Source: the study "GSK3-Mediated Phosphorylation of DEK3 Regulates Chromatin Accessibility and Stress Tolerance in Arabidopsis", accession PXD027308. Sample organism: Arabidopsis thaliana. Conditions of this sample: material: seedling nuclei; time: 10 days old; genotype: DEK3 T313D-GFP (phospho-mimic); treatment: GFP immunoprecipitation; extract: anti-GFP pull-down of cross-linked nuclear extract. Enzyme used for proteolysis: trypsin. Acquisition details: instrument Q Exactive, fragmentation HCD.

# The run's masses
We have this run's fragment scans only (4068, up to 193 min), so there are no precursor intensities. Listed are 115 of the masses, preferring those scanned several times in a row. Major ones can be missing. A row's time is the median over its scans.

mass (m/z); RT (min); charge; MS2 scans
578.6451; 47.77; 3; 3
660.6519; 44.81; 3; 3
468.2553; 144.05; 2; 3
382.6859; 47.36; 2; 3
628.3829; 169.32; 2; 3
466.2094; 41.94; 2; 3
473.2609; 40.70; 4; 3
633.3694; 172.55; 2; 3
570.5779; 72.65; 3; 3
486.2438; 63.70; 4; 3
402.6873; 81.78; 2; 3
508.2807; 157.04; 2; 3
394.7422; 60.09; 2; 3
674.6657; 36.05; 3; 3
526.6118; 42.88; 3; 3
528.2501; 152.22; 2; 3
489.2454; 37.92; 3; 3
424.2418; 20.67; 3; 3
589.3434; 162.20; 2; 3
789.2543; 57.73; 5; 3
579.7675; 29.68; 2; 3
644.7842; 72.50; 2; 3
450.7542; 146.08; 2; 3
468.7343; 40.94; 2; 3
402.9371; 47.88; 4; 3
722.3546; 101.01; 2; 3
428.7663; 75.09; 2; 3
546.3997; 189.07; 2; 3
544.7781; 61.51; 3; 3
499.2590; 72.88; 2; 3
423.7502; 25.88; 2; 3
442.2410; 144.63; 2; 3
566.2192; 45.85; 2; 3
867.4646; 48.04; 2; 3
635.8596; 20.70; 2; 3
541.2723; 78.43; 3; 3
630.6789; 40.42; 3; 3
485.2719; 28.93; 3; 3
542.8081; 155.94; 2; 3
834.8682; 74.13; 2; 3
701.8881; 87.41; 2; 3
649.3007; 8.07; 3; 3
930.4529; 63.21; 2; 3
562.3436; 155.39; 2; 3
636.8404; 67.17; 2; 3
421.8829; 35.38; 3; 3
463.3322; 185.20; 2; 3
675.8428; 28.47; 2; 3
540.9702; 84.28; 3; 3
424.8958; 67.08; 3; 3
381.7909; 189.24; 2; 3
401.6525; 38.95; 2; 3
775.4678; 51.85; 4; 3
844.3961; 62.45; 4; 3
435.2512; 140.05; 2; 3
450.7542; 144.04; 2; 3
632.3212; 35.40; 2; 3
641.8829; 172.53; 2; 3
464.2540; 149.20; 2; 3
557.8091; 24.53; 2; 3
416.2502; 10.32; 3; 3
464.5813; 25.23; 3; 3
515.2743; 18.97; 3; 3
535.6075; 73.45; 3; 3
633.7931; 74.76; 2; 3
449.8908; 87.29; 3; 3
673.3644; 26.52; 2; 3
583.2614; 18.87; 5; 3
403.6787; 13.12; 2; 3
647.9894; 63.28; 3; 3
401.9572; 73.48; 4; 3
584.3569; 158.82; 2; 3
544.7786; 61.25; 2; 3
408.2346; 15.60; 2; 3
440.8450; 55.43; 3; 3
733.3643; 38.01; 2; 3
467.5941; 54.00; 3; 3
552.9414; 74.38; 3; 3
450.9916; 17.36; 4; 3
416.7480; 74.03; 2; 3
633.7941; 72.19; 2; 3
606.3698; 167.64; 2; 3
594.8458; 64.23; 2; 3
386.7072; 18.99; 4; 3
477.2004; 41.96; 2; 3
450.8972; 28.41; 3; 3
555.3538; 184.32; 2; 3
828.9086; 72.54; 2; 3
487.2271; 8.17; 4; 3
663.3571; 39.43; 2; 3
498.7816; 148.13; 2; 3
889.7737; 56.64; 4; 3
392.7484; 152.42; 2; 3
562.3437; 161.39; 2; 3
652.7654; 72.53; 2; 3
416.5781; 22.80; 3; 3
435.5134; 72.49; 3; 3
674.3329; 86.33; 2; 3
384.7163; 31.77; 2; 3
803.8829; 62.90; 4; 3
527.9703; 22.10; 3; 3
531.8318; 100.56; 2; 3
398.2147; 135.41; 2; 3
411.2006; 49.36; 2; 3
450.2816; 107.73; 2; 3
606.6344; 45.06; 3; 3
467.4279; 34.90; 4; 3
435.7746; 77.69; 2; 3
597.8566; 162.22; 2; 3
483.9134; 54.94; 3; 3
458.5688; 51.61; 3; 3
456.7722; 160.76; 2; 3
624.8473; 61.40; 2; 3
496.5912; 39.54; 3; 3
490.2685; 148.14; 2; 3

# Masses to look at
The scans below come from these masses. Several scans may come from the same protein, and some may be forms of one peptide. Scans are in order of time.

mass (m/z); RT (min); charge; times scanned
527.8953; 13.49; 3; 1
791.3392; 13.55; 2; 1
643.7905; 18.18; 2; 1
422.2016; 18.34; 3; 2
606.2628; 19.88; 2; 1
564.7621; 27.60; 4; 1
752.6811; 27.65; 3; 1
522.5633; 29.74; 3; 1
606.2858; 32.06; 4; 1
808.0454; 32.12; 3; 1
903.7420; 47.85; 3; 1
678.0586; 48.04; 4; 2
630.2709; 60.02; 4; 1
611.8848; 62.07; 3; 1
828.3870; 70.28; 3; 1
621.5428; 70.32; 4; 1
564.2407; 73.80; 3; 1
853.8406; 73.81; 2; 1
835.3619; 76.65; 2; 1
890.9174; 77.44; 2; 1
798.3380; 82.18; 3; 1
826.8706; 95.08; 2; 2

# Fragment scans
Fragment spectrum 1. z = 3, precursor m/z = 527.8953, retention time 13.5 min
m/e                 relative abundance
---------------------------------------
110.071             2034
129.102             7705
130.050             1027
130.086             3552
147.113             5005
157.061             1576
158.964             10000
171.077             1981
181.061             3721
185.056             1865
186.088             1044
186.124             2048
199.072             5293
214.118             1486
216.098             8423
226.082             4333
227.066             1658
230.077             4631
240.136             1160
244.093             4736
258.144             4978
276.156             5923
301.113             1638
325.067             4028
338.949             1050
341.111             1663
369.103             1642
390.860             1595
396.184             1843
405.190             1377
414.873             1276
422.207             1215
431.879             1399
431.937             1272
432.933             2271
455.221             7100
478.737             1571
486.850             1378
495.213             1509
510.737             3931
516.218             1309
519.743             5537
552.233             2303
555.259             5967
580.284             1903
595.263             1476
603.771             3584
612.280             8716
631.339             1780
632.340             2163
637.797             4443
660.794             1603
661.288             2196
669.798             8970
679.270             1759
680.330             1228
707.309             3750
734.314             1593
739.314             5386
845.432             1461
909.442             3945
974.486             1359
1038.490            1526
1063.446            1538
Peaks accounted for: 147.113: y1 +K, 276.156: y2 +E, 405.190: y3 +E, 552.233: y4 +M[Oxidation], 680.330: y5 +K, 909.442: y7 +TQ, 455.221: y7²⁺, 1038.490: y8 +E, 519.743: y8²⁺, 555.259: y9²⁺ +A, 612.280: y10²⁺ +N, 669.798: y11²⁺ +D, 734.314: y12²⁺ +E, 244.093: b2 +NE, 129.102: y1-H2O, 130.086: y1-NH3, 258.144: y2-H2O, 396.184: y6-NH3²⁺, 845.432: y7-CH4SO, 510.737: y8-H2O²⁺, 580.284: y10-CH4SO²⁺, 603.771: y10-NH3²⁺, 637.797: y11-CH4SO²⁺, 660.794: y11-H2O²⁺, 661.288: y11-NH3²⁺, 226.082: b2-H2O, 227.066: b2-NH3, 341.111: b3-H2O, 216.098: a2, 186.088: internal-NA, 230.077: internal-DN, 301.113: internal-DNA
Top hit: NEDNAETQKM[Oxidation]EEK
Estimated probability: 99%
Protein: DEK domain-containing chromatin-associated protein 3 (DEK3, Q9SUA1)

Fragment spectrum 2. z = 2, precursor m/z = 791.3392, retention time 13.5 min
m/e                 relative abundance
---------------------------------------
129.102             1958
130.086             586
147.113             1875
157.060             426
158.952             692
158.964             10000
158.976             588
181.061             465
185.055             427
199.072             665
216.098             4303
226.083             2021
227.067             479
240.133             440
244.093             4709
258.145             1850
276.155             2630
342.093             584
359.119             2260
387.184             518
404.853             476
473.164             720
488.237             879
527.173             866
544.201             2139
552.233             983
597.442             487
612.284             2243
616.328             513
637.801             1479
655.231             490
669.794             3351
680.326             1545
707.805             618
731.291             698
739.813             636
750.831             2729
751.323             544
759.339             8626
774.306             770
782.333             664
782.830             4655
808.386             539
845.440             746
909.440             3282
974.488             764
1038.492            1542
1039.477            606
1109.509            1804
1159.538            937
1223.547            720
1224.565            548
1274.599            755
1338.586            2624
The same neutral mass as scan 1, in a different charge state and at about the same time. The peaks in common include scan 1's y1, y2, y4, y5, y7, y8, y10²⁺ and y11²⁺.
Peaks accounted for: 147.113: y1 +K, 276.155: y2 +E, 552.233: y4 +M[Oxidation]E, 680.326: y5 +K, 808.386: y6 +Q, 909.440: y7 +T, 1038.492: y8 +E, 1109.509: y9 +A, 1223.547: y10 +N, 612.284: y10²⁺, 1338.586: y11 +D, 669.794: y11²⁺, 244.093: b2 +NE, 359.119: b3 +D, 473.164: b4 +N, 544.201: b5 +A, 129.102: y1-H2O, 130.086: y1-NH3, 258.145: y2-H2O, 387.184: y3-H2O, 488.237: y4-CH4SO, 616.328: y5-CH4SO, 845.440: y7-CH4SO, 637.801: y11-CH4SO²⁺, 226.083: b2-H2O, 227.067: b2-NH3, 342.093: b3-NH3, 527.173: b5-NH3, 655.231: b6-H2O, 216.098: a2, 759.339: precursor-CH4SO²⁺, 782.333: precursor-H2O²⁺, 782.830: precursor-NH3²⁺
Top hit: NEDNAETQKM[Oxidation]EEK
Estimated probability: 99%
Protein: DEK domain-containing chromatin-associated protein 3 (DEK3, Q9SUA1)

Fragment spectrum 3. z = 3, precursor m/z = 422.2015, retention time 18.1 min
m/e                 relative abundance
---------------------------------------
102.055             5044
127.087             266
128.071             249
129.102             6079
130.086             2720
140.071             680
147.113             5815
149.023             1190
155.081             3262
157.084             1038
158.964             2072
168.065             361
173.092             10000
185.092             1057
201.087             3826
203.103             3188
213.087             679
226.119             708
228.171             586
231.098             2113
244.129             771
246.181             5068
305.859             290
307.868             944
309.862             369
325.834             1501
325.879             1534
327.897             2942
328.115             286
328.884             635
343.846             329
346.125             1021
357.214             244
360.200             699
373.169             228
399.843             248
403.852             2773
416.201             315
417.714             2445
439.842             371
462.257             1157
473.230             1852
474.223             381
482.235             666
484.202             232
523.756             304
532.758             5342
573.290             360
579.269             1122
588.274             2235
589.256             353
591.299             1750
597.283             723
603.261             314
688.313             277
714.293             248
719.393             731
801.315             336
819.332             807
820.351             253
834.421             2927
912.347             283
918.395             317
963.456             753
Peaks accounted for: 147.113: y1 +K, 246.181: y2 +V, 462.257: y4 +SE, 591.299: y5 +E, 719.393: y6 +K, 360.200: y6²⁺, 834.421: y7 +D, 417.714: y7²⁺, 963.456: y8 +E, 482.235: y8²⁺, 532.758: y9²⁺ +T, 597.283: y10²⁺ +E, 201.087: b2 +AE, 129.102: y1-H2O, 130.086: y1-NH3, 228.171: y2-H2O, 357.214: y3-H2O, 573.290: y5-H2O, 473.230: y8-H2O²⁺, 523.756: y9-H2O²⁺, 588.274: y10-H2O²⁺, 173.092: a2, 416.201: precursor-H2O³⁺, 203.103: internal-ET-CO, 213.087: internal-ET-H2O, 231.098: internal-ET, 244.129: internal-DK, 328.115: internal-TED-H2O, 346.125: internal-TED, 373.169: internal-EDK, 474.223: internal-TEDK, 102.055: imm. E
Top hit: AETEDKESEVK
Estimated probability: 99%
Protein: DEK domain-containing chromatin-associated protein 3 (DEK3, Q9SUA1)

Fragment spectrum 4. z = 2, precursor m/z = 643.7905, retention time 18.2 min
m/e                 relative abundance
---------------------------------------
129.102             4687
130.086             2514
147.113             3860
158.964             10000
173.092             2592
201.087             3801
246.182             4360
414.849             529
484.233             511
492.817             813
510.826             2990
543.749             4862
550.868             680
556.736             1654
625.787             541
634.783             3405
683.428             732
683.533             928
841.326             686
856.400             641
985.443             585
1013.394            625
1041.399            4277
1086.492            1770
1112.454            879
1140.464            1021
Against scan 3, this peptide measures about 21.98 Da heavier. Shared peaks include that scan's b2, y1 and y2. Shifted by that mass, divided by the ion's charge: scan 3's y4 to 484.233, y7 to 856.400, y8 to 985.443, y9²⁺ to 543.749.
Peaks accounted for: 147.113: y1 +K, 246.182: y2 +V, 484.233: y4 +SE[Cation:Na], 856.400: y7 +DKE, 985.443: y8 +E, 1086.492: y9 +T, 543.749: y9²⁺, 201.087: b2 +AE, 1041.399: b9, 1140.464: b10 +V, 129.102: y1-H2O, 130.086: y1-NH3, 173.092: a2, 634.783: precursor-H2O²⁺
Top hit: AETEDKESEVK with a sodium ion in place of a proton (+21.982 Da); the site is not settled
Estimated probability: 90%
Protein: DEK domain-containing chromatin-associated protein 3 (DEK3, Q9SUA1)

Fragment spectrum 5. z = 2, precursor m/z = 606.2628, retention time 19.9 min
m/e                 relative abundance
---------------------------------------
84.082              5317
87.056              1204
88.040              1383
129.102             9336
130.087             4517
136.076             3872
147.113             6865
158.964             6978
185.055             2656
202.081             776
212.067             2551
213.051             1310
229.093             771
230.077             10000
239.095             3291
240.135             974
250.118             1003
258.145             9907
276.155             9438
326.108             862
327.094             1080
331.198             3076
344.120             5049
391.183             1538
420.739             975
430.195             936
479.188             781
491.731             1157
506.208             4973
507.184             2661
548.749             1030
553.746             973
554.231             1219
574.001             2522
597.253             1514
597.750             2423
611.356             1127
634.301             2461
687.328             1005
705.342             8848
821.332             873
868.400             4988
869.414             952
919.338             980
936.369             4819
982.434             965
Peaks accounted for: 147.113: y1 +K, 276.155: y2 +E, 391.183: y3 +D, 506.208: y4 +D, 634.301: y5 +K, 705.342: y6 +A, 868.400: y7 +Y, 491.731: y8²⁺ +N, 548.749: y9²⁺ +N, 230.077: b2 +DN, 344.120: b3 +N, 507.184: b4 +Y, 936.369: b8, 129.102: y1-H2O, 130.087: y1-NH3, 258.145: y2-H2O, 687.328: y6-H2O, 212.067: b2-H2O, 213.051: b2-NH3, 326.108: b3-H2O, 327.094: b3-NH3, 919.338: b8-NH3, 88.040: a1, 202.081: a2, 479.188: a4, 597.253: precursor-H2O²⁺, 597.750: precursor-NH3²⁺, 229.093: internal-NN, 430.195: internal-AKDD, 84.082: imm. K-NH3, 87.056: imm. N, 136.076: imm. Y
Top hit: DNNYAKDDEK
Estimated probability: 99%
Protein: DEK domain-containing chromatin-associated protein 3 (DEK3, Q9SUA1)

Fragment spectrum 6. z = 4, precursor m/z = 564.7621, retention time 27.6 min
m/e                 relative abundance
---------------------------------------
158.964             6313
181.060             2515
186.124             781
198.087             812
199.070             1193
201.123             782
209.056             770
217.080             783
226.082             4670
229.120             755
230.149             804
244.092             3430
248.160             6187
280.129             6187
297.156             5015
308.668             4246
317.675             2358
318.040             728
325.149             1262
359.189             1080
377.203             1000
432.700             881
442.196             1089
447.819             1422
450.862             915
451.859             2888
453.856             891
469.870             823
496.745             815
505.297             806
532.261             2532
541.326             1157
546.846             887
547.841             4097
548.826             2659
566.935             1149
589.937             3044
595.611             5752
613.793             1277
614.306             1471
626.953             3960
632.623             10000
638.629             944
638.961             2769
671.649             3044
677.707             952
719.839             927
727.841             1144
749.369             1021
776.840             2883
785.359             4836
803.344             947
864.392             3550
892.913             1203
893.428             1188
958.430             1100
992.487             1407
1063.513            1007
Peaks accounted for: 248.160: y2 +TK, 377.203: y3 +E, 505.297: y4 +K, 317.675: y5²⁺ +E, 749.369: y6 +D, 864.392: y7 +D, 432.700: y7²⁺, 992.487: y8 +K, 496.745: y8²⁺, 1063.513: y9 +A, 532.261: y9²⁺, 613.793: y10²⁺ +Y, 727.841: y12²⁺ +NN, 785.359: y13²⁺ +D, 892.913: y15²⁺ +SK, 595.611: y15³⁺, 638.629: y16³⁺ +E, 671.649: y17³⁺ +V, 244.092: b2 +EN, 230.149: y2-H2O, 359.189: y3-H2O, 308.668: y5-H2O²⁺, 776.840: y13-NH3²⁺, 226.082: b2-H2O, 325.149: b3-H2O, 803.344: b14-NH3²⁺, 199.070: internal-ES-H2O, 217.080: internal-ES
Top hit: ENVESKDNNYAKDDEKETK
Estimated probability: 99%
Protein: DEK domain-containing chromatin-associated protein 3 (DEK3, Q9SUA1)

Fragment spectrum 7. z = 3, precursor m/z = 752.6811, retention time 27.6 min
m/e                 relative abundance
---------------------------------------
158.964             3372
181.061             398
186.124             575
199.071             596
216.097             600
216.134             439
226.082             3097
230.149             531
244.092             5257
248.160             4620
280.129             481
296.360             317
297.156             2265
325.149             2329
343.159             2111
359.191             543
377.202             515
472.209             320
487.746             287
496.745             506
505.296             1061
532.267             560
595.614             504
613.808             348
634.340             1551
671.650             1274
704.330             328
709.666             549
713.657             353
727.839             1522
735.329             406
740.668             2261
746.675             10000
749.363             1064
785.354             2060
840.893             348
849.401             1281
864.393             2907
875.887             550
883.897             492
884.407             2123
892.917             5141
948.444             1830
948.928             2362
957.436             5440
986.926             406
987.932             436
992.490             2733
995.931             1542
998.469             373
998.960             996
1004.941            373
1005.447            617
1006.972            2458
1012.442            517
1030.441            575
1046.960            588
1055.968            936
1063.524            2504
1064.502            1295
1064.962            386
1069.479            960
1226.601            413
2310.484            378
Same neutral mass as scan 6, in a different charge state and at about the same time. Recurring here: scan 6's y8, y8²⁺, y9, y9²⁺, y12²⁺, y13²⁺, y15²⁺ and y17³⁺.
Peaks accounted for: 248.160: y2 +TK, 377.202: y3 +E, 505.296: y4 +K, 634.340: y5 +E, 749.363: y6 +D, 864.393: y7 +D, 992.490: y8 +K, 496.745: y8²⁺, 1063.524: y9 +A, 532.267: y9²⁺, 727.839: y12²⁺ +NNY, 785.354: y13²⁺ +D, 849.401: y14²⁺ +K, 892.917: y15²⁺ +S, 957.436: y16²⁺ +E, 1006.972: y17²⁺ +V, 671.650: y17³⁺, 709.666: y18³⁺ +N, 244.092: b2 +EN, 343.159: b3 +V, 1030.441: b9, 1004.941: b17²⁺, 230.149: y2-H2O, 359.191: y3-H2O, 487.746: y8-H2O²⁺, 840.893: y14-NH3²⁺, 884.407: y15-NH3²⁺, 948.928: y16-NH3²⁺, 226.082: b2-H2O, 325.149: b3-H2O, 995.931: b17-H2O²⁺, 216.097: a2, 746.675: precursor-H2O³⁺, 216.134: internal-SK, 1005.447: b17²⁺+i
Top hit: ENVESKDNNYAKDDEKETK
Estimated probability: 99%
Protein: DEK domain-containing chromatin-associated protein 3 (DEK3, Q9SUA1)

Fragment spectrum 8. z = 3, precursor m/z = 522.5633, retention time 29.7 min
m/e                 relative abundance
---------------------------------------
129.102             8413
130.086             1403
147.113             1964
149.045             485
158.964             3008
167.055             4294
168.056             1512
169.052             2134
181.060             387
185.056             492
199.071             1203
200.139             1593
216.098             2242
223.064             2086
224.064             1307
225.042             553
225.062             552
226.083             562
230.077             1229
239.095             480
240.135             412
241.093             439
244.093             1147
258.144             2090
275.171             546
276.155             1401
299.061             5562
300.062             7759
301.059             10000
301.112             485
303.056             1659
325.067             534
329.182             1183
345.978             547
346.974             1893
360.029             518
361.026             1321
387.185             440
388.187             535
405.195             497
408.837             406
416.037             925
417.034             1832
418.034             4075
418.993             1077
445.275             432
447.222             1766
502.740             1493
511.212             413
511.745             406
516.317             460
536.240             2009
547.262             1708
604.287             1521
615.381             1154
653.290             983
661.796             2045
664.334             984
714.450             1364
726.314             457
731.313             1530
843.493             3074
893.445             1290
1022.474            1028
Compared with scan 2, the neutral mass is about 16.00 Da lighter. Recurring here: scan 2's b2, y1 and y2. Shifted by that mass, divided by the ion's charge: scan 2's y4 to 536.240, y5 to 664.334, y7 to 893.445, y8 to 1022.474, y10²⁺ to 604.287.
Peaks accounted for: 147.113: y1 +K, 276.155: y2 +E, 405.195: y3 +E, 536.240: y4 +M, 664.334: y5 +K, 893.445: y7 +TQ, 447.222: y7²⁺, 1022.474: y8 +E, 511.745: y8²⁺, 547.262: y9²⁺ +A, 604.287: y10²⁺ +N, 661.796: y11²⁺ +D, 726.314: y12²⁺ +E, 244.093: b2 +NE, 129.102: y1-H2O, 130.086: y1-NH3, 258.144: y2-H2O, 387.185: y3-H2O, 388.187: y6-NH3²⁺, 502.740: y8-H2O²⁺, 653.290: y11-NH3²⁺, 226.083: b2-H2O, 216.098: a2, 301.112: internal-DNA
Top hit: NEDNAETQKMEEK
Estimated probability: 99%
Protein: DEK domain-containing chromatin-associated protein 3 (DEK3, Q9SUA1)

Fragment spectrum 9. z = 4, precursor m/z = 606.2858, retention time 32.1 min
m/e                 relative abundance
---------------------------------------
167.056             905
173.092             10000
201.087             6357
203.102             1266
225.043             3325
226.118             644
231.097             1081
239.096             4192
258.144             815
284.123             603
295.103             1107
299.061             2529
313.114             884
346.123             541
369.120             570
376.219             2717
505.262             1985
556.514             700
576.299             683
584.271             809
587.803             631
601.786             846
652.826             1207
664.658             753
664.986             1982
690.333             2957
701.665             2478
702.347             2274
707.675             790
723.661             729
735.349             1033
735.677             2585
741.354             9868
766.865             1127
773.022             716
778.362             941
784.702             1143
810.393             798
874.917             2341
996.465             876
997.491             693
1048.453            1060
Peaks accounted for: 376.219: y3 +TQK, 505.262: y4 +E, 576.299: y5 +A, 690.333: y6 +N, 1048.453: y9 +NED, 652.826: y11²⁺ +KK, 810.393: y14²⁺ +SEV, 874.917: y15²⁺ +E, 996.465: y17²⁺ +DK, 664.658: y17³⁺, 707.675: y18³⁺ +E, 741.354: y19³⁺ +T, 201.087: b2 +AE, 258.144: y2-NH3, 284.123: b3-H2O, 173.092: a2, 601.786: precursor-H2O⁴⁺, 203.102: internal-ET-CO, 231.097: internal-ET, 346.123: internal-TED
Top hit: AETEDKESEVKKNEDNAETQK
Estimated probability: 99%
Protein: DEK domain-containing chromatin-associated protein 3 (DEK3, Q9SUA1)

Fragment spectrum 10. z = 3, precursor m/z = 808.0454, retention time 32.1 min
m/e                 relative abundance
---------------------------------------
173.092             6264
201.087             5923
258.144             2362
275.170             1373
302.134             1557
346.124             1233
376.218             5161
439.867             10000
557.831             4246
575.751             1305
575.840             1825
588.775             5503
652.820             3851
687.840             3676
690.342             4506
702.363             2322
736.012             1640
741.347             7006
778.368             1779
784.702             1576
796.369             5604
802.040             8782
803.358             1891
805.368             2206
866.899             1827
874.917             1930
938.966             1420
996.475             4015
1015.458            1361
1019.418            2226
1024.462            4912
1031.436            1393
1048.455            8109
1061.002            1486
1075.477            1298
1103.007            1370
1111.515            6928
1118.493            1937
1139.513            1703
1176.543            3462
Same neutral mass as scan 9, at another charge and at about the same time. The peaks in common include that scan's b2, y3, y6, y9, y11²⁺, y15²⁺, y17²⁺ and y19³⁺.
Peaks accounted for: 275.170: y2 +QK, 376.218: y3 +T, 690.342: y6 +NAE, 805.368: y7 +D, 1048.455: y9 +NE, 1176.543: y10 +K, 588.775: y10²⁺, 652.820: y11²⁺ +K, 702.363: y12²⁺ +V, 874.917: y15²⁺ +ESE, 938.966: y16²⁺ +K, 996.475: y17²⁺ +D, 1061.002: y18²⁺ +E, 1111.515: y19²⁺ +T, 741.347: y19³⁺, 201.087: b2 +AE, 302.134: b3 +T, 1019.418: b9, 1118.493: b10 +V, 687.840: b12²⁺ +KK, 866.899: b15²⁺ +NED, 258.144: y2-NH3, 1031.436: y9-NH3, 1103.007: y19-NH3²⁺, 1015.458: b18-NH3²⁺, 173.092: a2, 802.040: precursor-H2O³⁺, 346.124: internal-TED
Top hit: AETEDKESEVKKNEDNAETQK
Estimated probability: 99%
Protein: DEK domain-containing chromatin-associated protein 3 (DEK3, Q9SUA1)

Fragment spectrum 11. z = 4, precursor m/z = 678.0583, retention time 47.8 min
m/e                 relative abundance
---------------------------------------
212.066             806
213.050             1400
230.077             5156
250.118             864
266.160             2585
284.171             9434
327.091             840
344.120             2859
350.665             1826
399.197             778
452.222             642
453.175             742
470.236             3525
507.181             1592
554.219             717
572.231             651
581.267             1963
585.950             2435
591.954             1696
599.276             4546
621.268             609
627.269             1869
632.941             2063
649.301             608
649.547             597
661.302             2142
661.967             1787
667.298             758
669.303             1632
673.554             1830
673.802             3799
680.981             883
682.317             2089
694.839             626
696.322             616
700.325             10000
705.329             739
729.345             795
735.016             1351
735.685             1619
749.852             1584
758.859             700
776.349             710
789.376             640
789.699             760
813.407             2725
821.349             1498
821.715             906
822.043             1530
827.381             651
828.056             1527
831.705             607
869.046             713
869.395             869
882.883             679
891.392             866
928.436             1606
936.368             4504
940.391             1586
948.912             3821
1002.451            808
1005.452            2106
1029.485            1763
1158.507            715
Against scan 5, the neutral mass is about 1497.69 Da heavier. Shared peaks include scan 5's b2, b3, b4 and b8.
Peaks accounted for: 284.171: y2 +HK, 399.197: y3 +D, 470.236: y4 +A, 599.276: y5 +E, 700.325: y6 +T, 350.665: y6²⁺, 813.407: y7 +I, 928.436: y8 +D, 1029.485: y9 +T, 758.859: y13²⁺, 591.954: y15³⁺ +EK, 1002.451: y17²⁺ +DD, 735.016: y19³⁺ +AK, 789.376: y20³⁺ +Y, 827.381: y21³⁺ +N, 649.301: y22⁴⁺ +N, 230.077: b2 +DN, 344.120: b3 +N, 507.181: b4 +Y, 821.349: b7 +AKD, 936.368: b8 +D, 776.349: b13²⁺, 891.392: b15²⁺ +ET, 948.912: b16²⁺ +D, 632.941: b16³⁺, 1005.452: b17²⁺ +I, 266.160: y2-H2O, 452.222: y4-H2O, 581.267: y5-H2O, 682.317: y6-H2O, 749.852: y13-H2O²⁺, 212.066: b2-H2O, 213.050: b2-NH3, 327.091: b3-NH3, 882.883: b15-NH3²⁺, 940.391: b16-NH3²⁺, 673.554: precursor-H2O⁴⁺, 673.802: precursor-NH3⁴⁺, 453.175: internal-EADH, 649.547: y22⁴⁺+i
Top hit: DNNYAKDDEKETKETDITEADHK
Estimated probability: 99%
Protein: DEK domain-containing chromatin-associated protein 3 (DEK3, Q9SUA1)

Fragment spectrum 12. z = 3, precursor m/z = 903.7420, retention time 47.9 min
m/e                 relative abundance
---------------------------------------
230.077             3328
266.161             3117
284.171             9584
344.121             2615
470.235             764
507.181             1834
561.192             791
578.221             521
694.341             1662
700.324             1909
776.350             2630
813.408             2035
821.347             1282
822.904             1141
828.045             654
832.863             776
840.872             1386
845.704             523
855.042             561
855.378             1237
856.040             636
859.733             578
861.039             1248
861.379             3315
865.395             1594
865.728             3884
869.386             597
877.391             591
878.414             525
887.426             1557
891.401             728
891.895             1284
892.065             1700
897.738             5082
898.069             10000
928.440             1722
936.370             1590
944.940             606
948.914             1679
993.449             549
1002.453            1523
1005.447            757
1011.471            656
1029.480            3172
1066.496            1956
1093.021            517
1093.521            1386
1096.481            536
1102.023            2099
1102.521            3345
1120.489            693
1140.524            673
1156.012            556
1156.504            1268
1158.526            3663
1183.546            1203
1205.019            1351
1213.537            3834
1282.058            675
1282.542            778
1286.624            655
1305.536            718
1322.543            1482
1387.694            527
The same neutral mass as scan 11, at another charge and at about the same time. Shared peaks include scan 11's b17²⁺, y2, y4, y6, y7, y8, y9 and y17²⁺.
Peaks accounted for: 284.171: y2 +HK, 470.235: y4 +AD, 700.324: y6 +TE, 813.408: y7 +I, 928.440: y8 +D, 1029.480: y9 +T, 1158.526: y10 +E, 1286.624: y11 +K, 694.341: y12²⁺ +T, 822.904: y14²⁺ +KE, 887.426: y15²⁺ +E, 944.940: y16²⁺ +D, 1002.453: y17²⁺ +D, 1066.496: y18²⁺ +K, 1102.023: y19²⁺ +A, 1183.546: y20²⁺ +Y, 865.395: y22³⁺ +NN, 230.077: b2 +DN, 344.121: b3 +N, 507.181: b4 +Y, 578.221: b5 +A, 821.347: b7 +KD, 936.370: b8 +D, 1322.543: b11 +EKE, 776.350: b13²⁺ +TK, 840.872: b14²⁺ +E, 891.401: b15²⁺ +T, 948.914: b16²⁺ +D, 1005.447: b17²⁺ +I, 1120.489: b19²⁺ +TE, 1156.012: b20²⁺ +A, 1213.537: b21²⁺ +D, 1282.058: b22²⁺ +H, 266.161: y2-H2O, 1011.471: y9-H2O, 1140.524: y10-H2O, 878.414: y15-H2O²⁺, 993.449: y17-H2O²⁺, 1093.021: y19-H2O²⁺, 1093.521: y19-NH3²⁺, 561.192: b5-NH3, 1305.536: b11-NH3, 1205.019: b21-NH3²⁺, 897.738: precursor-H2O³⁺, 898.069: precursor-NH3³⁺, 865.728: y22³⁺+i, 1102.521: y19²⁺+i, 1156.504: b20²⁺+i
Top hit: DNNYAKDDEKETKETDITEADHK
Estimated probability: 99%
Protein: DEK domain-containing chromatin-associated protein 3 (DEK3, Q9SUA1)

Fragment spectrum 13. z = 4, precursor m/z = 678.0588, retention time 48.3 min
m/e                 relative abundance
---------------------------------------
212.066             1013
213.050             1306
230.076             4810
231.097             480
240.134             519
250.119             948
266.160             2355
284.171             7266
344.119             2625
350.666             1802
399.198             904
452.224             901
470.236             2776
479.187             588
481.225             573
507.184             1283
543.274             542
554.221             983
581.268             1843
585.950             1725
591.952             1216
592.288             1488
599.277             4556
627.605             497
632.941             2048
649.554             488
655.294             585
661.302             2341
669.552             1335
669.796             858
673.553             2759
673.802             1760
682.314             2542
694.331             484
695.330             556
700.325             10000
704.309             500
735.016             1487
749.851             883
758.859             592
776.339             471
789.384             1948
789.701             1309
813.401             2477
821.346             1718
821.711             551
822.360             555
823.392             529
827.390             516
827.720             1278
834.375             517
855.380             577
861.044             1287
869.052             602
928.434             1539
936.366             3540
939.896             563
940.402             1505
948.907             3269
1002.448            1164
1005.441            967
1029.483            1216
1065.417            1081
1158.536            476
Same neutral mass as scan 12, at another charge and at about the same time. Recurring here: scan 12's y4, y6, y7, y8, y9, y10, y12²⁺ and y17²⁺.
Peaks accounted for: 284.171: y2 +HK, 399.198: y3 +D, 470.236: y4 +A, 599.277: y5 +E, 700.325: y6 +T, 350.666: y6²⁺, 813.401: y7 +I, 928.434: y8 +D, 1029.483: y9 +T, 1158.536: y10 +E, 694.331: y12²⁺ +TK, 758.859: y13²⁺ +E, 591.952: y15³⁺ +EK, 1002.448: y17²⁺ +DD, 735.016: y19³⁺ +AK, 827.390: y21³⁺ +NY, 230.076: b2 +DN, 344.119: b3 +N, 507.184: b4 +Y, 821.346: b7 +AKD, 936.366: b8 +D, 1065.417: b9 +E, 776.339: b13²⁺, 948.907: b16²⁺ +ETD, 632.941: b16³⁺, 1005.441: b17²⁺ +I, 704.309: b18³⁺ +T, 266.160: y2-H2O, 452.224: y4-H2O, 581.268: y5-H2O, 682.314: y6-H2O, 749.851: y13-H2O²⁺, 212.066: b2-H2O, 213.050: b2-NH3, 939.896: b16-H2O²⁺, 940.402: b16-NH3²⁺, 479.187: a4, 673.553: precursor-H2O⁴⁺, 673.802: precursor-NH3⁴⁺, 231.097: internal-ET, 592.288: y15³⁺+i, 827.720: y21³⁺+i
Top hit: DNNYAKDDEKETKETDITEADHK
Estimated probability: 99%
Protein: DEK domain-containing chromatin-associated protein 3 (DEK3, Q9SUA1)

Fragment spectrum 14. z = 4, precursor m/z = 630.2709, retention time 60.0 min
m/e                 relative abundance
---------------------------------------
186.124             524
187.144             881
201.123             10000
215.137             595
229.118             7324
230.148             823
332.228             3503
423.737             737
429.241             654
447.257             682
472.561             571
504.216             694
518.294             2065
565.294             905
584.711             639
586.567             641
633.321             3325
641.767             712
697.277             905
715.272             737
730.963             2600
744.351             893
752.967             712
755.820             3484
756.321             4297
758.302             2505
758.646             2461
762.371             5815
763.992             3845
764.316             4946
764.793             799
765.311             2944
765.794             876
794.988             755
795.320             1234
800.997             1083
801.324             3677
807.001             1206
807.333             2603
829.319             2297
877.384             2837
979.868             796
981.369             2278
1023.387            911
Peaks accounted for: 332.228: y3 +GKK, 447.257: y4 +D, 518.294: y5 +A, 633.321: y6 +D, 762.371: y7 +E, 877.384: y8 +D, 981.369: y18²⁺, 697.277: y19³⁺ +K, 730.963: y20³⁺ +T, 763.992: y21³⁺ +V, 807.001: y22³⁺ +E, 229.118: b2 +VE, 429.241: b4 +VT, 755.820: b14²⁺, 744.351: y7-H2O, 504.216: b9-NH3²⁺, 201.123: a2, 186.124: internal-GK, 230.148: internal-TK, 756.321: b14²⁺+i, 807.333: y22³⁺+i
Top hit: VEVTKDEGQAEATNMDEDADGKK + a potassium ion in place of a proton (+37.956 Da) (site open)
Estimated probability: 90%
Protein: DEK domain-containing chromatin-associated protein 3 (DEK3, Q9SUA1)

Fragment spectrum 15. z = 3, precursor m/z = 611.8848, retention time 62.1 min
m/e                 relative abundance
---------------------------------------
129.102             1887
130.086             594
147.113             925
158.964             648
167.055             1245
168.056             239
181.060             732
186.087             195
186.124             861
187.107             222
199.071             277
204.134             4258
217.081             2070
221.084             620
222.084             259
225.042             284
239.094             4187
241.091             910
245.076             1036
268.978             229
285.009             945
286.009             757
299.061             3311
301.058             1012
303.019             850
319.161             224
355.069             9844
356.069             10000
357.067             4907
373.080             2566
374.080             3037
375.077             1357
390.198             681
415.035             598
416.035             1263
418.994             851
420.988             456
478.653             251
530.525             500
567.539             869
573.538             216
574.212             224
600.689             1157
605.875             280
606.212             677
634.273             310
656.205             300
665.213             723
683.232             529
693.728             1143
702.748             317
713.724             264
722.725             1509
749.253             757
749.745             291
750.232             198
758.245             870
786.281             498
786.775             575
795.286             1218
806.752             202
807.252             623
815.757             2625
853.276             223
Peaks accounted for: 147.113: y1 +K, 204.134: y2 +G, 319.161: y3 +D, 390.198: y4 +A, 634.273: y6 +ED, 702.748: y13²⁺, 795.286: y15²⁺ +GQ, 530.525: y15³⁺, 573.538: y16³⁺ +E, 245.076: b2 +DE, 129.102: y1-H2O, 130.086: y1-NH3, 186.124: y2-H2O, 187.107: y2-NH3, 786.281: y15-H2O²⁺, 786.775: y15-NH3²⁺, 217.081: a2, 605.875: precursor-H2O³⁺, 606.212: precursor-NH3³⁺
Top hit: DEGQAEATNMDEDADGK with a calcium ion in place of two protons (+37.947 Da); the site is not settled
Estimated probability: 40%
Protein: DEK domain-containing chromatin-associated protein 3 (DEK3, Q9SUA1), if the peptide is right

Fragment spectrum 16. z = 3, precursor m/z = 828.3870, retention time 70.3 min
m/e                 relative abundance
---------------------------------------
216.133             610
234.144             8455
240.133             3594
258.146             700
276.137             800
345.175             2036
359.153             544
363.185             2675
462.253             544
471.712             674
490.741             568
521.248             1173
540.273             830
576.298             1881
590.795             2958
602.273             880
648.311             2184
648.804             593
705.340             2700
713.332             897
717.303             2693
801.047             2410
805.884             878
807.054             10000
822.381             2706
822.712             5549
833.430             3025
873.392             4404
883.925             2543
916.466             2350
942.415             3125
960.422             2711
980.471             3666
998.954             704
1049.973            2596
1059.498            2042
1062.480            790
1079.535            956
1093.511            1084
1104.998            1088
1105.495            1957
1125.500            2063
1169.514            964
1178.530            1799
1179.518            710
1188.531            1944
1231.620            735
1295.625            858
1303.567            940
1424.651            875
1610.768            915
Peaks accounted for: 234.144: y2 +SK, 363.185: y3 +E, 462.253: y4 +V, 576.298: y5 +N, 705.340: y6 +E, 833.430: y7 +K, 980.471: y8 +M[Oxidation], 490.741: y8²⁺, 1079.535: y9 +V, 540.273: y9²⁺, 590.795: y10²⁺ +T, 1295.625: y11 +D, 648.311: y11²⁺, 1424.651: y12 +E, 1610.768: y14 +SV, 805.884: y14²⁺, 883.925: y16²⁺ +GV, 998.954: y18²⁺ +DD, 258.146: b2 +KE, 602.273: b5 +QTD, 717.303: b6 +D, 359.153: b6²⁺, 873.392: b8 +GV, 960.422: b9 +S, 1059.498: b10 +V, 1188.531: b11 +E, 1303.567: b12 +D, 1125.500: b20²⁺, 216.133: y2-H2O, 345.175: y3-H2O, 916.466: y8-CH4SO, 1231.620: y11-CH4SO, 1104.998: y20-NH3²⁺, 1169.514: y21-NH3²⁺, 240.133: b2-H2O, 942.415: b9-H2O, 471.712: b9-H2O²⁺, 521.248: b10-H2O²⁺, 807.054: precursor-CH4SO³⁺, 822.381: precursor-H2O³⁺, 822.712: precursor-NH3³⁺, 276.137: internal-M[Oxidation]K, 1105.495: y20-NH3²⁺+i
Top hit: KEQTDDGVSVEDTVM[Oxidation]KENVESK
Estimated probability: 99%
Protein: DEK domain-containing chromatin-associated protein 3 (DEK3, Q9SUA1)

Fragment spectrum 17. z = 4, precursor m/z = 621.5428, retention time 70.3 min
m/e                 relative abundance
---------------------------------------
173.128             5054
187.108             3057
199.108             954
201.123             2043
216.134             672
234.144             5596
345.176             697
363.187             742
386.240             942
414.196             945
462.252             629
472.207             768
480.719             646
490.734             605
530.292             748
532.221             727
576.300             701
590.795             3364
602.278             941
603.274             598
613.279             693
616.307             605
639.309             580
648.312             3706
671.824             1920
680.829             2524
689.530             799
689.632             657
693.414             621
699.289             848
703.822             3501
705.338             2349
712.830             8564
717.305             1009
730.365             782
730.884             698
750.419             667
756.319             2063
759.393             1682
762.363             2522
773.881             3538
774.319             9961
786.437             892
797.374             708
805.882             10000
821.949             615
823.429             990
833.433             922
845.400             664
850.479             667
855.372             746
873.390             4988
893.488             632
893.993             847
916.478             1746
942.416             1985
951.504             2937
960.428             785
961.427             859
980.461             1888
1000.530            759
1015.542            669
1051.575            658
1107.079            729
The same neutral mass as scan 16, in a different charge state and at about the same time. Shared peaks include scan 16's y5, y6, y7, y8, y8²⁺, y10²⁺, y11²⁺ and y14²⁺.
Peaks accounted for: 234.144: y2 +SK, 363.187: y3 +E, 462.252: y4 +V, 576.300: y5 +N, 705.338: y6 +E, 833.433: y7 +K, 980.461: y8 +M[Oxidation], 490.734: y8²⁺, 590.795: y10²⁺ +TV, 648.312: y11²⁺ +D, 712.830: y12²⁺ +E, 762.363: y13²⁺ +V, 805.882: y14²⁺ +S, 602.278: b5, 717.305: b6 +D, 774.319: b7 +G, 873.390: b8 +V, 960.428: b9 +S, 480.719: b9²⁺, 216.134: y2-H2O, 345.176: y3-H2O, 1015.542: y9-CH4SO, 616.307: y11-CH4SO²⁺, 639.309: y11-H2O²⁺, 680.829: y12-CH4SO²⁺, 703.822: y12-H2O²⁺, 730.365: y13-CH4SO²⁺, 773.881: y14-CH4SO²⁺, 797.374: y14-NH3²⁺, 699.289: b6-H2O, 756.319: b7-H2O, 855.372: b8-H2O, 942.416: b9-H2O, 472.207: b9-NH3²⁺, 845.400: a8, 173.128: internal-TV-CO, 187.108: internal-VS, 201.123: internal-TV, 961.427: b9+i
Top hit: KEQTDDGVSVEDTVM[Oxidation]KENVESK
Estimated probability: 99%
Protein: DEK domain-containing chromatin-associated protein 3 (DEK3, Q9SUA1)

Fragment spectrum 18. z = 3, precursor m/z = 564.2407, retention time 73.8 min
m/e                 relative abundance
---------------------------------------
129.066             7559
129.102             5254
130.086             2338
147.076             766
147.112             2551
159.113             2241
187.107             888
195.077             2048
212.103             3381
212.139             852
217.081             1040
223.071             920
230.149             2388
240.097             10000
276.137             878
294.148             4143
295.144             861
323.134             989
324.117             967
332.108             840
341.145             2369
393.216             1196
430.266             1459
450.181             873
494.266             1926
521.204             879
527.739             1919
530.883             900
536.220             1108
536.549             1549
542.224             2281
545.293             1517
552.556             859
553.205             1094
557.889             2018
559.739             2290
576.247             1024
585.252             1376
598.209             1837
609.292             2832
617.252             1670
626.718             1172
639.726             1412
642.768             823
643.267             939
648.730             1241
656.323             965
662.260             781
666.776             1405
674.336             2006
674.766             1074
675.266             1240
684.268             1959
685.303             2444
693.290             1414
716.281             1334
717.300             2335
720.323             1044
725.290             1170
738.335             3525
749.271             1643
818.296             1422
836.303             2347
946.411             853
Peaks accounted for: 147.112: y1 +K, 294.148: y2 +M[Oxidation], 393.216: y3 +V, 494.266: y4 +T, 609.292: y5 +D, 946.411: y8 +SVE[Cation:Na], 666.776: y12²⁺, 717.300: y13²⁺ +T, 129.102: y1-H2O, 130.086: y1-NH3, 230.149: y2-CH4SO, 276.137: y2-H2O, 430.266: y4-CH4SO, 545.293: y5-CH4SO, 685.303: y13-CH4SO²⁺, 240.097: b2-H2O, 341.145: b3-H2O, 332.108: internal-TDD
Top hit: EQTDDGVSVEDTVM[Oxidation]K + a sodium ion in place of a proton (+21.982 Da) (site open)
Estimated probability: 90%
Protein: DEK domain-containing chromatin-associated protein 3 (DEK3, Q9SUA1)

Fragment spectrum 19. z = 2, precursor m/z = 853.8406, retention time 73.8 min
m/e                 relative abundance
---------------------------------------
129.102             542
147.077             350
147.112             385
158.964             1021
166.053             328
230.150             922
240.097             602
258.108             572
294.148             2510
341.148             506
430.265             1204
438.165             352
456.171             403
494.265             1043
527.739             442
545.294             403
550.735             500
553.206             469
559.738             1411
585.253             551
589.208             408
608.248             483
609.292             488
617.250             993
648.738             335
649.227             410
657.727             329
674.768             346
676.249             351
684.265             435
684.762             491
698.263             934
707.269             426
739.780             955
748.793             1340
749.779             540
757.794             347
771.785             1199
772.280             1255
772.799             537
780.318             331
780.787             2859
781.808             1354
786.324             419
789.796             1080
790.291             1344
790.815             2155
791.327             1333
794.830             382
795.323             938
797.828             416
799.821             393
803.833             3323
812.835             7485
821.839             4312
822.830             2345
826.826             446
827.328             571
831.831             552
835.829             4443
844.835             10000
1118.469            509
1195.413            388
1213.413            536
Against scan 18, the neutral mass is about 15.97 Da heavier. Shared peaks include that scan's y1, y2, y4 and y5. Shifted by that mass, divided by the ion's charge: that scan's y12²⁺ to 674.768.
Peaks accounted for: 147.112: y1 +K, 294.148: y2 +M[Oxidation], 494.265: y4 +TV, 609.292: y5 +D, 1118.469: y10, 559.738: y10²⁺, 617.250: y11²⁺ +D, 674.768: y12²⁺ +D, 258.108: b2 +EQ, 589.208: b5 +TDD, 1213.413: b11, 129.102: y1-H2O, 230.150: y2-CH4SO, 430.265: y4-CH4SO, 545.294: y5-CH4SO, 527.739: y10-CH4SO²⁺, 550.735: y10-H2O²⁺, 585.253: y11-CH4SO²⁺, 608.248: y11-H2O²⁺, 780.318: y14-H2O²⁺, 240.097: b2-H2O, 341.148: b3-H2O, 456.171: b4-H2O, 1195.413: b11-H2O, 821.839: precursor-CH4SO²⁺, 844.835: precursor-H2O²⁺
Top hit: EQTDDGVSVEDTVM[Oxidation]K + a calcium ion in place of two protons (+37.947 Da) (site open)
Estimated probability: 90%
Protein: DEK domain-containing chromatin-associated protein 3 (DEK3, Q9SUA1)

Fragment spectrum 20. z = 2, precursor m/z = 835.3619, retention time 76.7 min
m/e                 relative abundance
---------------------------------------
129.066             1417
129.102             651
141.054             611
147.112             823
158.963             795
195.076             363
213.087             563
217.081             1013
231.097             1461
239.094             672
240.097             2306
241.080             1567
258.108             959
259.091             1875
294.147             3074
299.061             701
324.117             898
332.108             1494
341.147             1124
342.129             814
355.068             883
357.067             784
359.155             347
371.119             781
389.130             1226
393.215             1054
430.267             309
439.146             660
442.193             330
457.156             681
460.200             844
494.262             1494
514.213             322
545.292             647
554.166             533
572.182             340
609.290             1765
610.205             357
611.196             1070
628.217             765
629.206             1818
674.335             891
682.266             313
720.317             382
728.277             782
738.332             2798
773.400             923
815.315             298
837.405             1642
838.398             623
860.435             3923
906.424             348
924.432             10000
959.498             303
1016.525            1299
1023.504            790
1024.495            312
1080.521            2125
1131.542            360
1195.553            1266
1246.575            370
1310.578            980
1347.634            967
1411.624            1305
Peaks accounted for: 147.112: y1 +K, 294.147: y2 +M[Oxidation], 393.215: y3 +V, 494.262: y4 +T, 609.290: y5 +D, 738.332: y6 +E, 837.405: y7 +V, 924.432: y8 +S, 1023.504: y9 +V, 1080.521: y10 +G, 1195.553: y11 +D, 1310.578: y12 +D, 1411.624: y13 +T, 258.108: b2 +EQ, 359.155: b3 +T, 129.102: y1-H2O, 430.267: y4-CH4SO, 545.292: y5-CH4SO, 674.335: y6-CH4SO, 720.317: y6-H2O, 773.400: y7-CH4SO, 860.435: y8-CH4SO, 906.424: y8-H2O, 959.498: y9-CH4SO, 1016.525: y10-CH4SO, 1246.575: y12-CH4SO, 240.097: b2-H2O, 241.080: b2-NH3, 341.147: b3-H2O, 342.129: b3-NH3, 457.156: b4-NH3, 572.182: b5-NH3, 628.217: b6-H2O, 629.206: b6-NH3, 728.277: b7-NH3, 217.081: internal-TD, 332.108: internal-TDD, 389.130: internal-TDDG
Top hit: EQTDDGVSVEDTVM[Oxidation]K via the M+1 peak
Estimated probability: 50%
Alternative assignments: EQ[Deamidated]TDDGVSVEDTVM[Oxidation]K 40%
A deamidated peptide is hard to tell from a heavier isotope of the unmodified one.
Protein: DEK domain-containing chromatin-associated protein 3 (DEK3, Q9SUA1)

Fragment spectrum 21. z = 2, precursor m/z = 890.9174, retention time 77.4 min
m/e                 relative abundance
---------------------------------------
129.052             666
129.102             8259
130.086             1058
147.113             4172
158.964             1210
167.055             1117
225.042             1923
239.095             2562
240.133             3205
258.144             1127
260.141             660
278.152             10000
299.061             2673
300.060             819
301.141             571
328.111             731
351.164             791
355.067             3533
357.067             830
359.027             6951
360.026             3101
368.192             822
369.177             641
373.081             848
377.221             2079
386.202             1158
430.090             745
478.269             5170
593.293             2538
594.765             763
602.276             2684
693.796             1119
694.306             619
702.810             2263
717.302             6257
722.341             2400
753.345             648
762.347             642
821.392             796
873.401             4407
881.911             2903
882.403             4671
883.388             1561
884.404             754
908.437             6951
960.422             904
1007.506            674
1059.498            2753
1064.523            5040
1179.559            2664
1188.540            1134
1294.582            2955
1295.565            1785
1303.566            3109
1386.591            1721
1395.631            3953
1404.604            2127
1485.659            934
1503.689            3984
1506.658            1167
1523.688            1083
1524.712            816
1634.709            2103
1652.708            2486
Compared with scan 16, this peptide measures about 702.32 Da lighter. Shared peaks include that scan's b2, b5, b6, b8, b9, b10, b11 and b12. Shifted by that mass: scan 16's y8 to 278.152 (y2 here), y9 to 377.221 (y3 here), y11 to 593.293 (y5 here), y12 to 722.341 (y6 here), y14 to 908.437 (y8 here).
Peaks accounted for: 147.113: y1 +K, 278.152: y2 +M, 377.221: y3 +V, 478.269: y4 +T, 593.293: y5 +D, 722.341: y6 +E, 908.437: y8 +SV, 1007.506: y9 +V, 1064.523: y10 +G, 1179.559: y11 +D, 1294.582: y12 +D, 1395.631: y13 +T, 1523.688: y14 +Q, 762.347: y14²⁺, 1652.708: y15 +E, 258.144: b2 +KE, 386.202: b3 +Q, 602.276: b5 +TD, 717.302: b6 +D, 873.401: b8 +GV, 960.422: b9 +S, 1059.498: b10 +V, 1188.540: b11 +E, 594.765: b11²⁺, 1303.566: b12 +D, 1404.604: b13 +T, 702.810: b13²⁺, 1503.689: b14 +V, 1634.709: b15 +M, 129.102: y1-H2O, 130.086: y1-NH3, 260.141: y2-H2O, 1506.658: y14-NH3, 753.345: y14-H2O²⁺, 240.133: b2-H2O, 368.192: b3-H2O, 369.177: b3-NH3, 1386.591: b13-H2O, 693.796: b13-H2O²⁺, 694.306: b13-NH3²⁺, 1485.659: b14-H2O, 881.911: precursor-H2O²⁺, 882.403: precursor-NH3²⁺
Top hit: KEQTDDGVSVEDTVMK
Estimated probability: 99%
Protein: DEK domain-containing chromatin-associated protein 3 (DEK3, Q9SUA1)

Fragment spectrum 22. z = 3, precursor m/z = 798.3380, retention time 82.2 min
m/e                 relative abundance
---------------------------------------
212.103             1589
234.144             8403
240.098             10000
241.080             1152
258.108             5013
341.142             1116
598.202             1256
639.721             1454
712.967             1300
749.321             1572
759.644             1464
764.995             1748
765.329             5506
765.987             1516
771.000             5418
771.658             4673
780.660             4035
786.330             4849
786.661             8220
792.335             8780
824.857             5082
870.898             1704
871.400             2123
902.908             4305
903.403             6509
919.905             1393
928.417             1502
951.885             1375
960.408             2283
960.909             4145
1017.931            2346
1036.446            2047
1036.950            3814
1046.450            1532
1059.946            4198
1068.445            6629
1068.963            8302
Peaks accounted for: 234.144: y2 +SK, 871.400: y7, 824.857: y14²⁺, 902.908: y16²⁺ +GV, 960.408: y17²⁺ +D, 1017.931: y18²⁺ +D, 1068.445: y19²⁺ +T, 258.108: b2 +EQ, 870.898: y16-CH4SO²⁺, 928.417: y17-CH4SO²⁺, 951.885: y17-NH3²⁺, 1036.446: y19-CH4SO²⁺, 1059.946: y19-NH3²⁺, 240.098: b2-H2O, 241.080: b2-NH3, 341.142: b3-H2O, 792.335: precursor-H2O³⁺, 903.403: y16²⁺+i, 960.909: y17²⁺+i, 1036.950: y19-CH4SO²⁺+i
Top hit: EQTDDGVSVEDTVM[Oxidation]KENVESK and a calcium ion in place of two protons (+37.947 Da), position not fixed by the fragments
Estimated probability: 40%
Protein: DEK domain-containing chromatin-associated protein 3 (DEK3, Q9SUA1), if the peptide is right

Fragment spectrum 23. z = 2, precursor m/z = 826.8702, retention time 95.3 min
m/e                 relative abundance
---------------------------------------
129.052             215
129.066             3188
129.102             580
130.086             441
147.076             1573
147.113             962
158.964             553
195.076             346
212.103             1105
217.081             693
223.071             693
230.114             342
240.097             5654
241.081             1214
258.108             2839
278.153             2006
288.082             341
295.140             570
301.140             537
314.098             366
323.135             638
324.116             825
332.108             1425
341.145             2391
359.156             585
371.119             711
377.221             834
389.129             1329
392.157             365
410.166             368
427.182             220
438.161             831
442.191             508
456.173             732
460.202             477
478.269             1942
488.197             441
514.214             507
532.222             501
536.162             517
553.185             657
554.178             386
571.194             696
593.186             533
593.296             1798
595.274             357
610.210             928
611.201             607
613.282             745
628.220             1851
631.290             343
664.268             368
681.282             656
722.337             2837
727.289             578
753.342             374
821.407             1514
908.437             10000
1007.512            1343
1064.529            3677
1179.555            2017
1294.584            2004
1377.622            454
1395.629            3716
Relative to scan 21, the neutral mass is about 128.09 Da lighter. Shared peaks include that scan's y5, y6, y8, y9, y10, y11, y12 and y13. Shifted by that mass: scan 21's b3 to 258.108 (b2 here).
Peaks accounted for: 147.113: y1 +K, 278.153: y2 +M, 377.221: y3 +V, 478.269: y4 +T, 593.296: y5 +D, 722.337: y6 +E, 821.407: y7 +V, 908.437: y8 +S, 1007.512: y9 +V, 1064.529: y10 +G, 1179.555: y11 +D, 1294.584: y12 +D, 1395.629: y13 +T, 258.108: b2 +EQ, 359.156: b3 +T, 129.102: y1-H2O, 130.086: y1-NH3, 1377.622: y13-H2O, 753.342: y14-H2O²⁺, 240.097: b2-H2O, 241.081: b2-NH3, 341.145: b3-H2O, 456.173: b4-H2O, 571.194: b5-H2O, 628.220: b6-H2O, 727.289: b7-H2O, 230.114: a2, 217.081: internal-TD, 288.082: internal-DDG, 314.098: internal-TDD-H2O, 332.108: internal-TDD, 389.129: internal-TDDG
Top hit: EQTDDGVSVEDTVMK
Estimated probability: 99%
Protein: DEK domain-containing chromatin-associated protein 3 (DEK3, Q9SUA1)

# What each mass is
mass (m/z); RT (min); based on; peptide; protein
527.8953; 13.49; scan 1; NEDNAETQKM[Oxidation]EEK; DEK3
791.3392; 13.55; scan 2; NEDNAETQKM[Oxidation]EEK; DEK3
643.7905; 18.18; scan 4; AETEDKESEVK and a sodium ion in place of a proton (+21.982 Da), position not fixed by the fragments; DEK3
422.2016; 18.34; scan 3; AETEDKESEVK; DEK3
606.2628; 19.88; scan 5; DNNYAKDDEK; DEK3
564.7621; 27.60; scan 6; ENVESKDNNYAKDDEKETK; DEK3
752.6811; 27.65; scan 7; ENVESKDNNYAKDDEKETK; DEK3
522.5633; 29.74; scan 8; NEDNAETQKMEEK; DEK3
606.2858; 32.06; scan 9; AETEDKESEVKKNEDNAETQK; DEK3
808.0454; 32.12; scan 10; AETEDKESEVKKNEDNAETQK; DEK3
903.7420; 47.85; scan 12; DNNYAKDDEKETKETDITEADHK; DEK3
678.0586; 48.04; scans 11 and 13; DNNYAKDDEKETKETDITEADHK; DEK3
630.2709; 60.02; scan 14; VEVTKDEGQAEATNMDEDADGKK with a potassium ion in place of a proton (+37.956 Da); the site is not settled; DEK3
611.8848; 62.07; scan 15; DEGQAEATNMDEDADGK, carrying a calcium ion in place of two protons (+37.947 Da) at an undetermined site (only a guess); DEK3, if the peptide is right
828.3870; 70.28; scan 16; KEQTDDGVSVEDTVM[Oxidation]KENVESK; DEK3
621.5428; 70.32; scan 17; KEQTDDGVSVEDTVM[Oxidation]KENVESK; DEK3
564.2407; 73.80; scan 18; EQTDDGVSVEDTVM[Oxidation]K plus a sodium ion in place of a proton (+21.982 Da), site not determined; DEK3
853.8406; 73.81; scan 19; EQTDDGVSVEDTVM[Oxidation]K plus a calcium ion in place of two protons (+37.947 Da), site not determined; DEK3
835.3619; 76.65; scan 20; EQTDDGVSVEDTVM[Oxidation]K via the M+1 peak (uncertain); DEK3
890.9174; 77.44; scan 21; KEQTDDGVSVEDTVMK; DEK3
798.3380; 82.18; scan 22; EQTDDGVSVEDTVM[Oxidation]KENVESK, carrying a calcium ion in place of two protons (+37.947 Da) at an undetermined site (only a guess); DEK3, if the peptide is right
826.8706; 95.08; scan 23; EQTDDGVSVEDTVMK; DEK3

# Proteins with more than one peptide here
- Scans 1, 2, 3, 4, 5, 6, 7, 8, 9, 10, 11, 12, 13, 14, 16, 17, 18, 19, 20, 21 and 23: 10 peptides of DEK domain-containing chromatin-associated protein 3 (DEK3, Q9SUA1). These scans cover residues 65-156 of its 763 residues. Scans 15 and 22 may belong here too.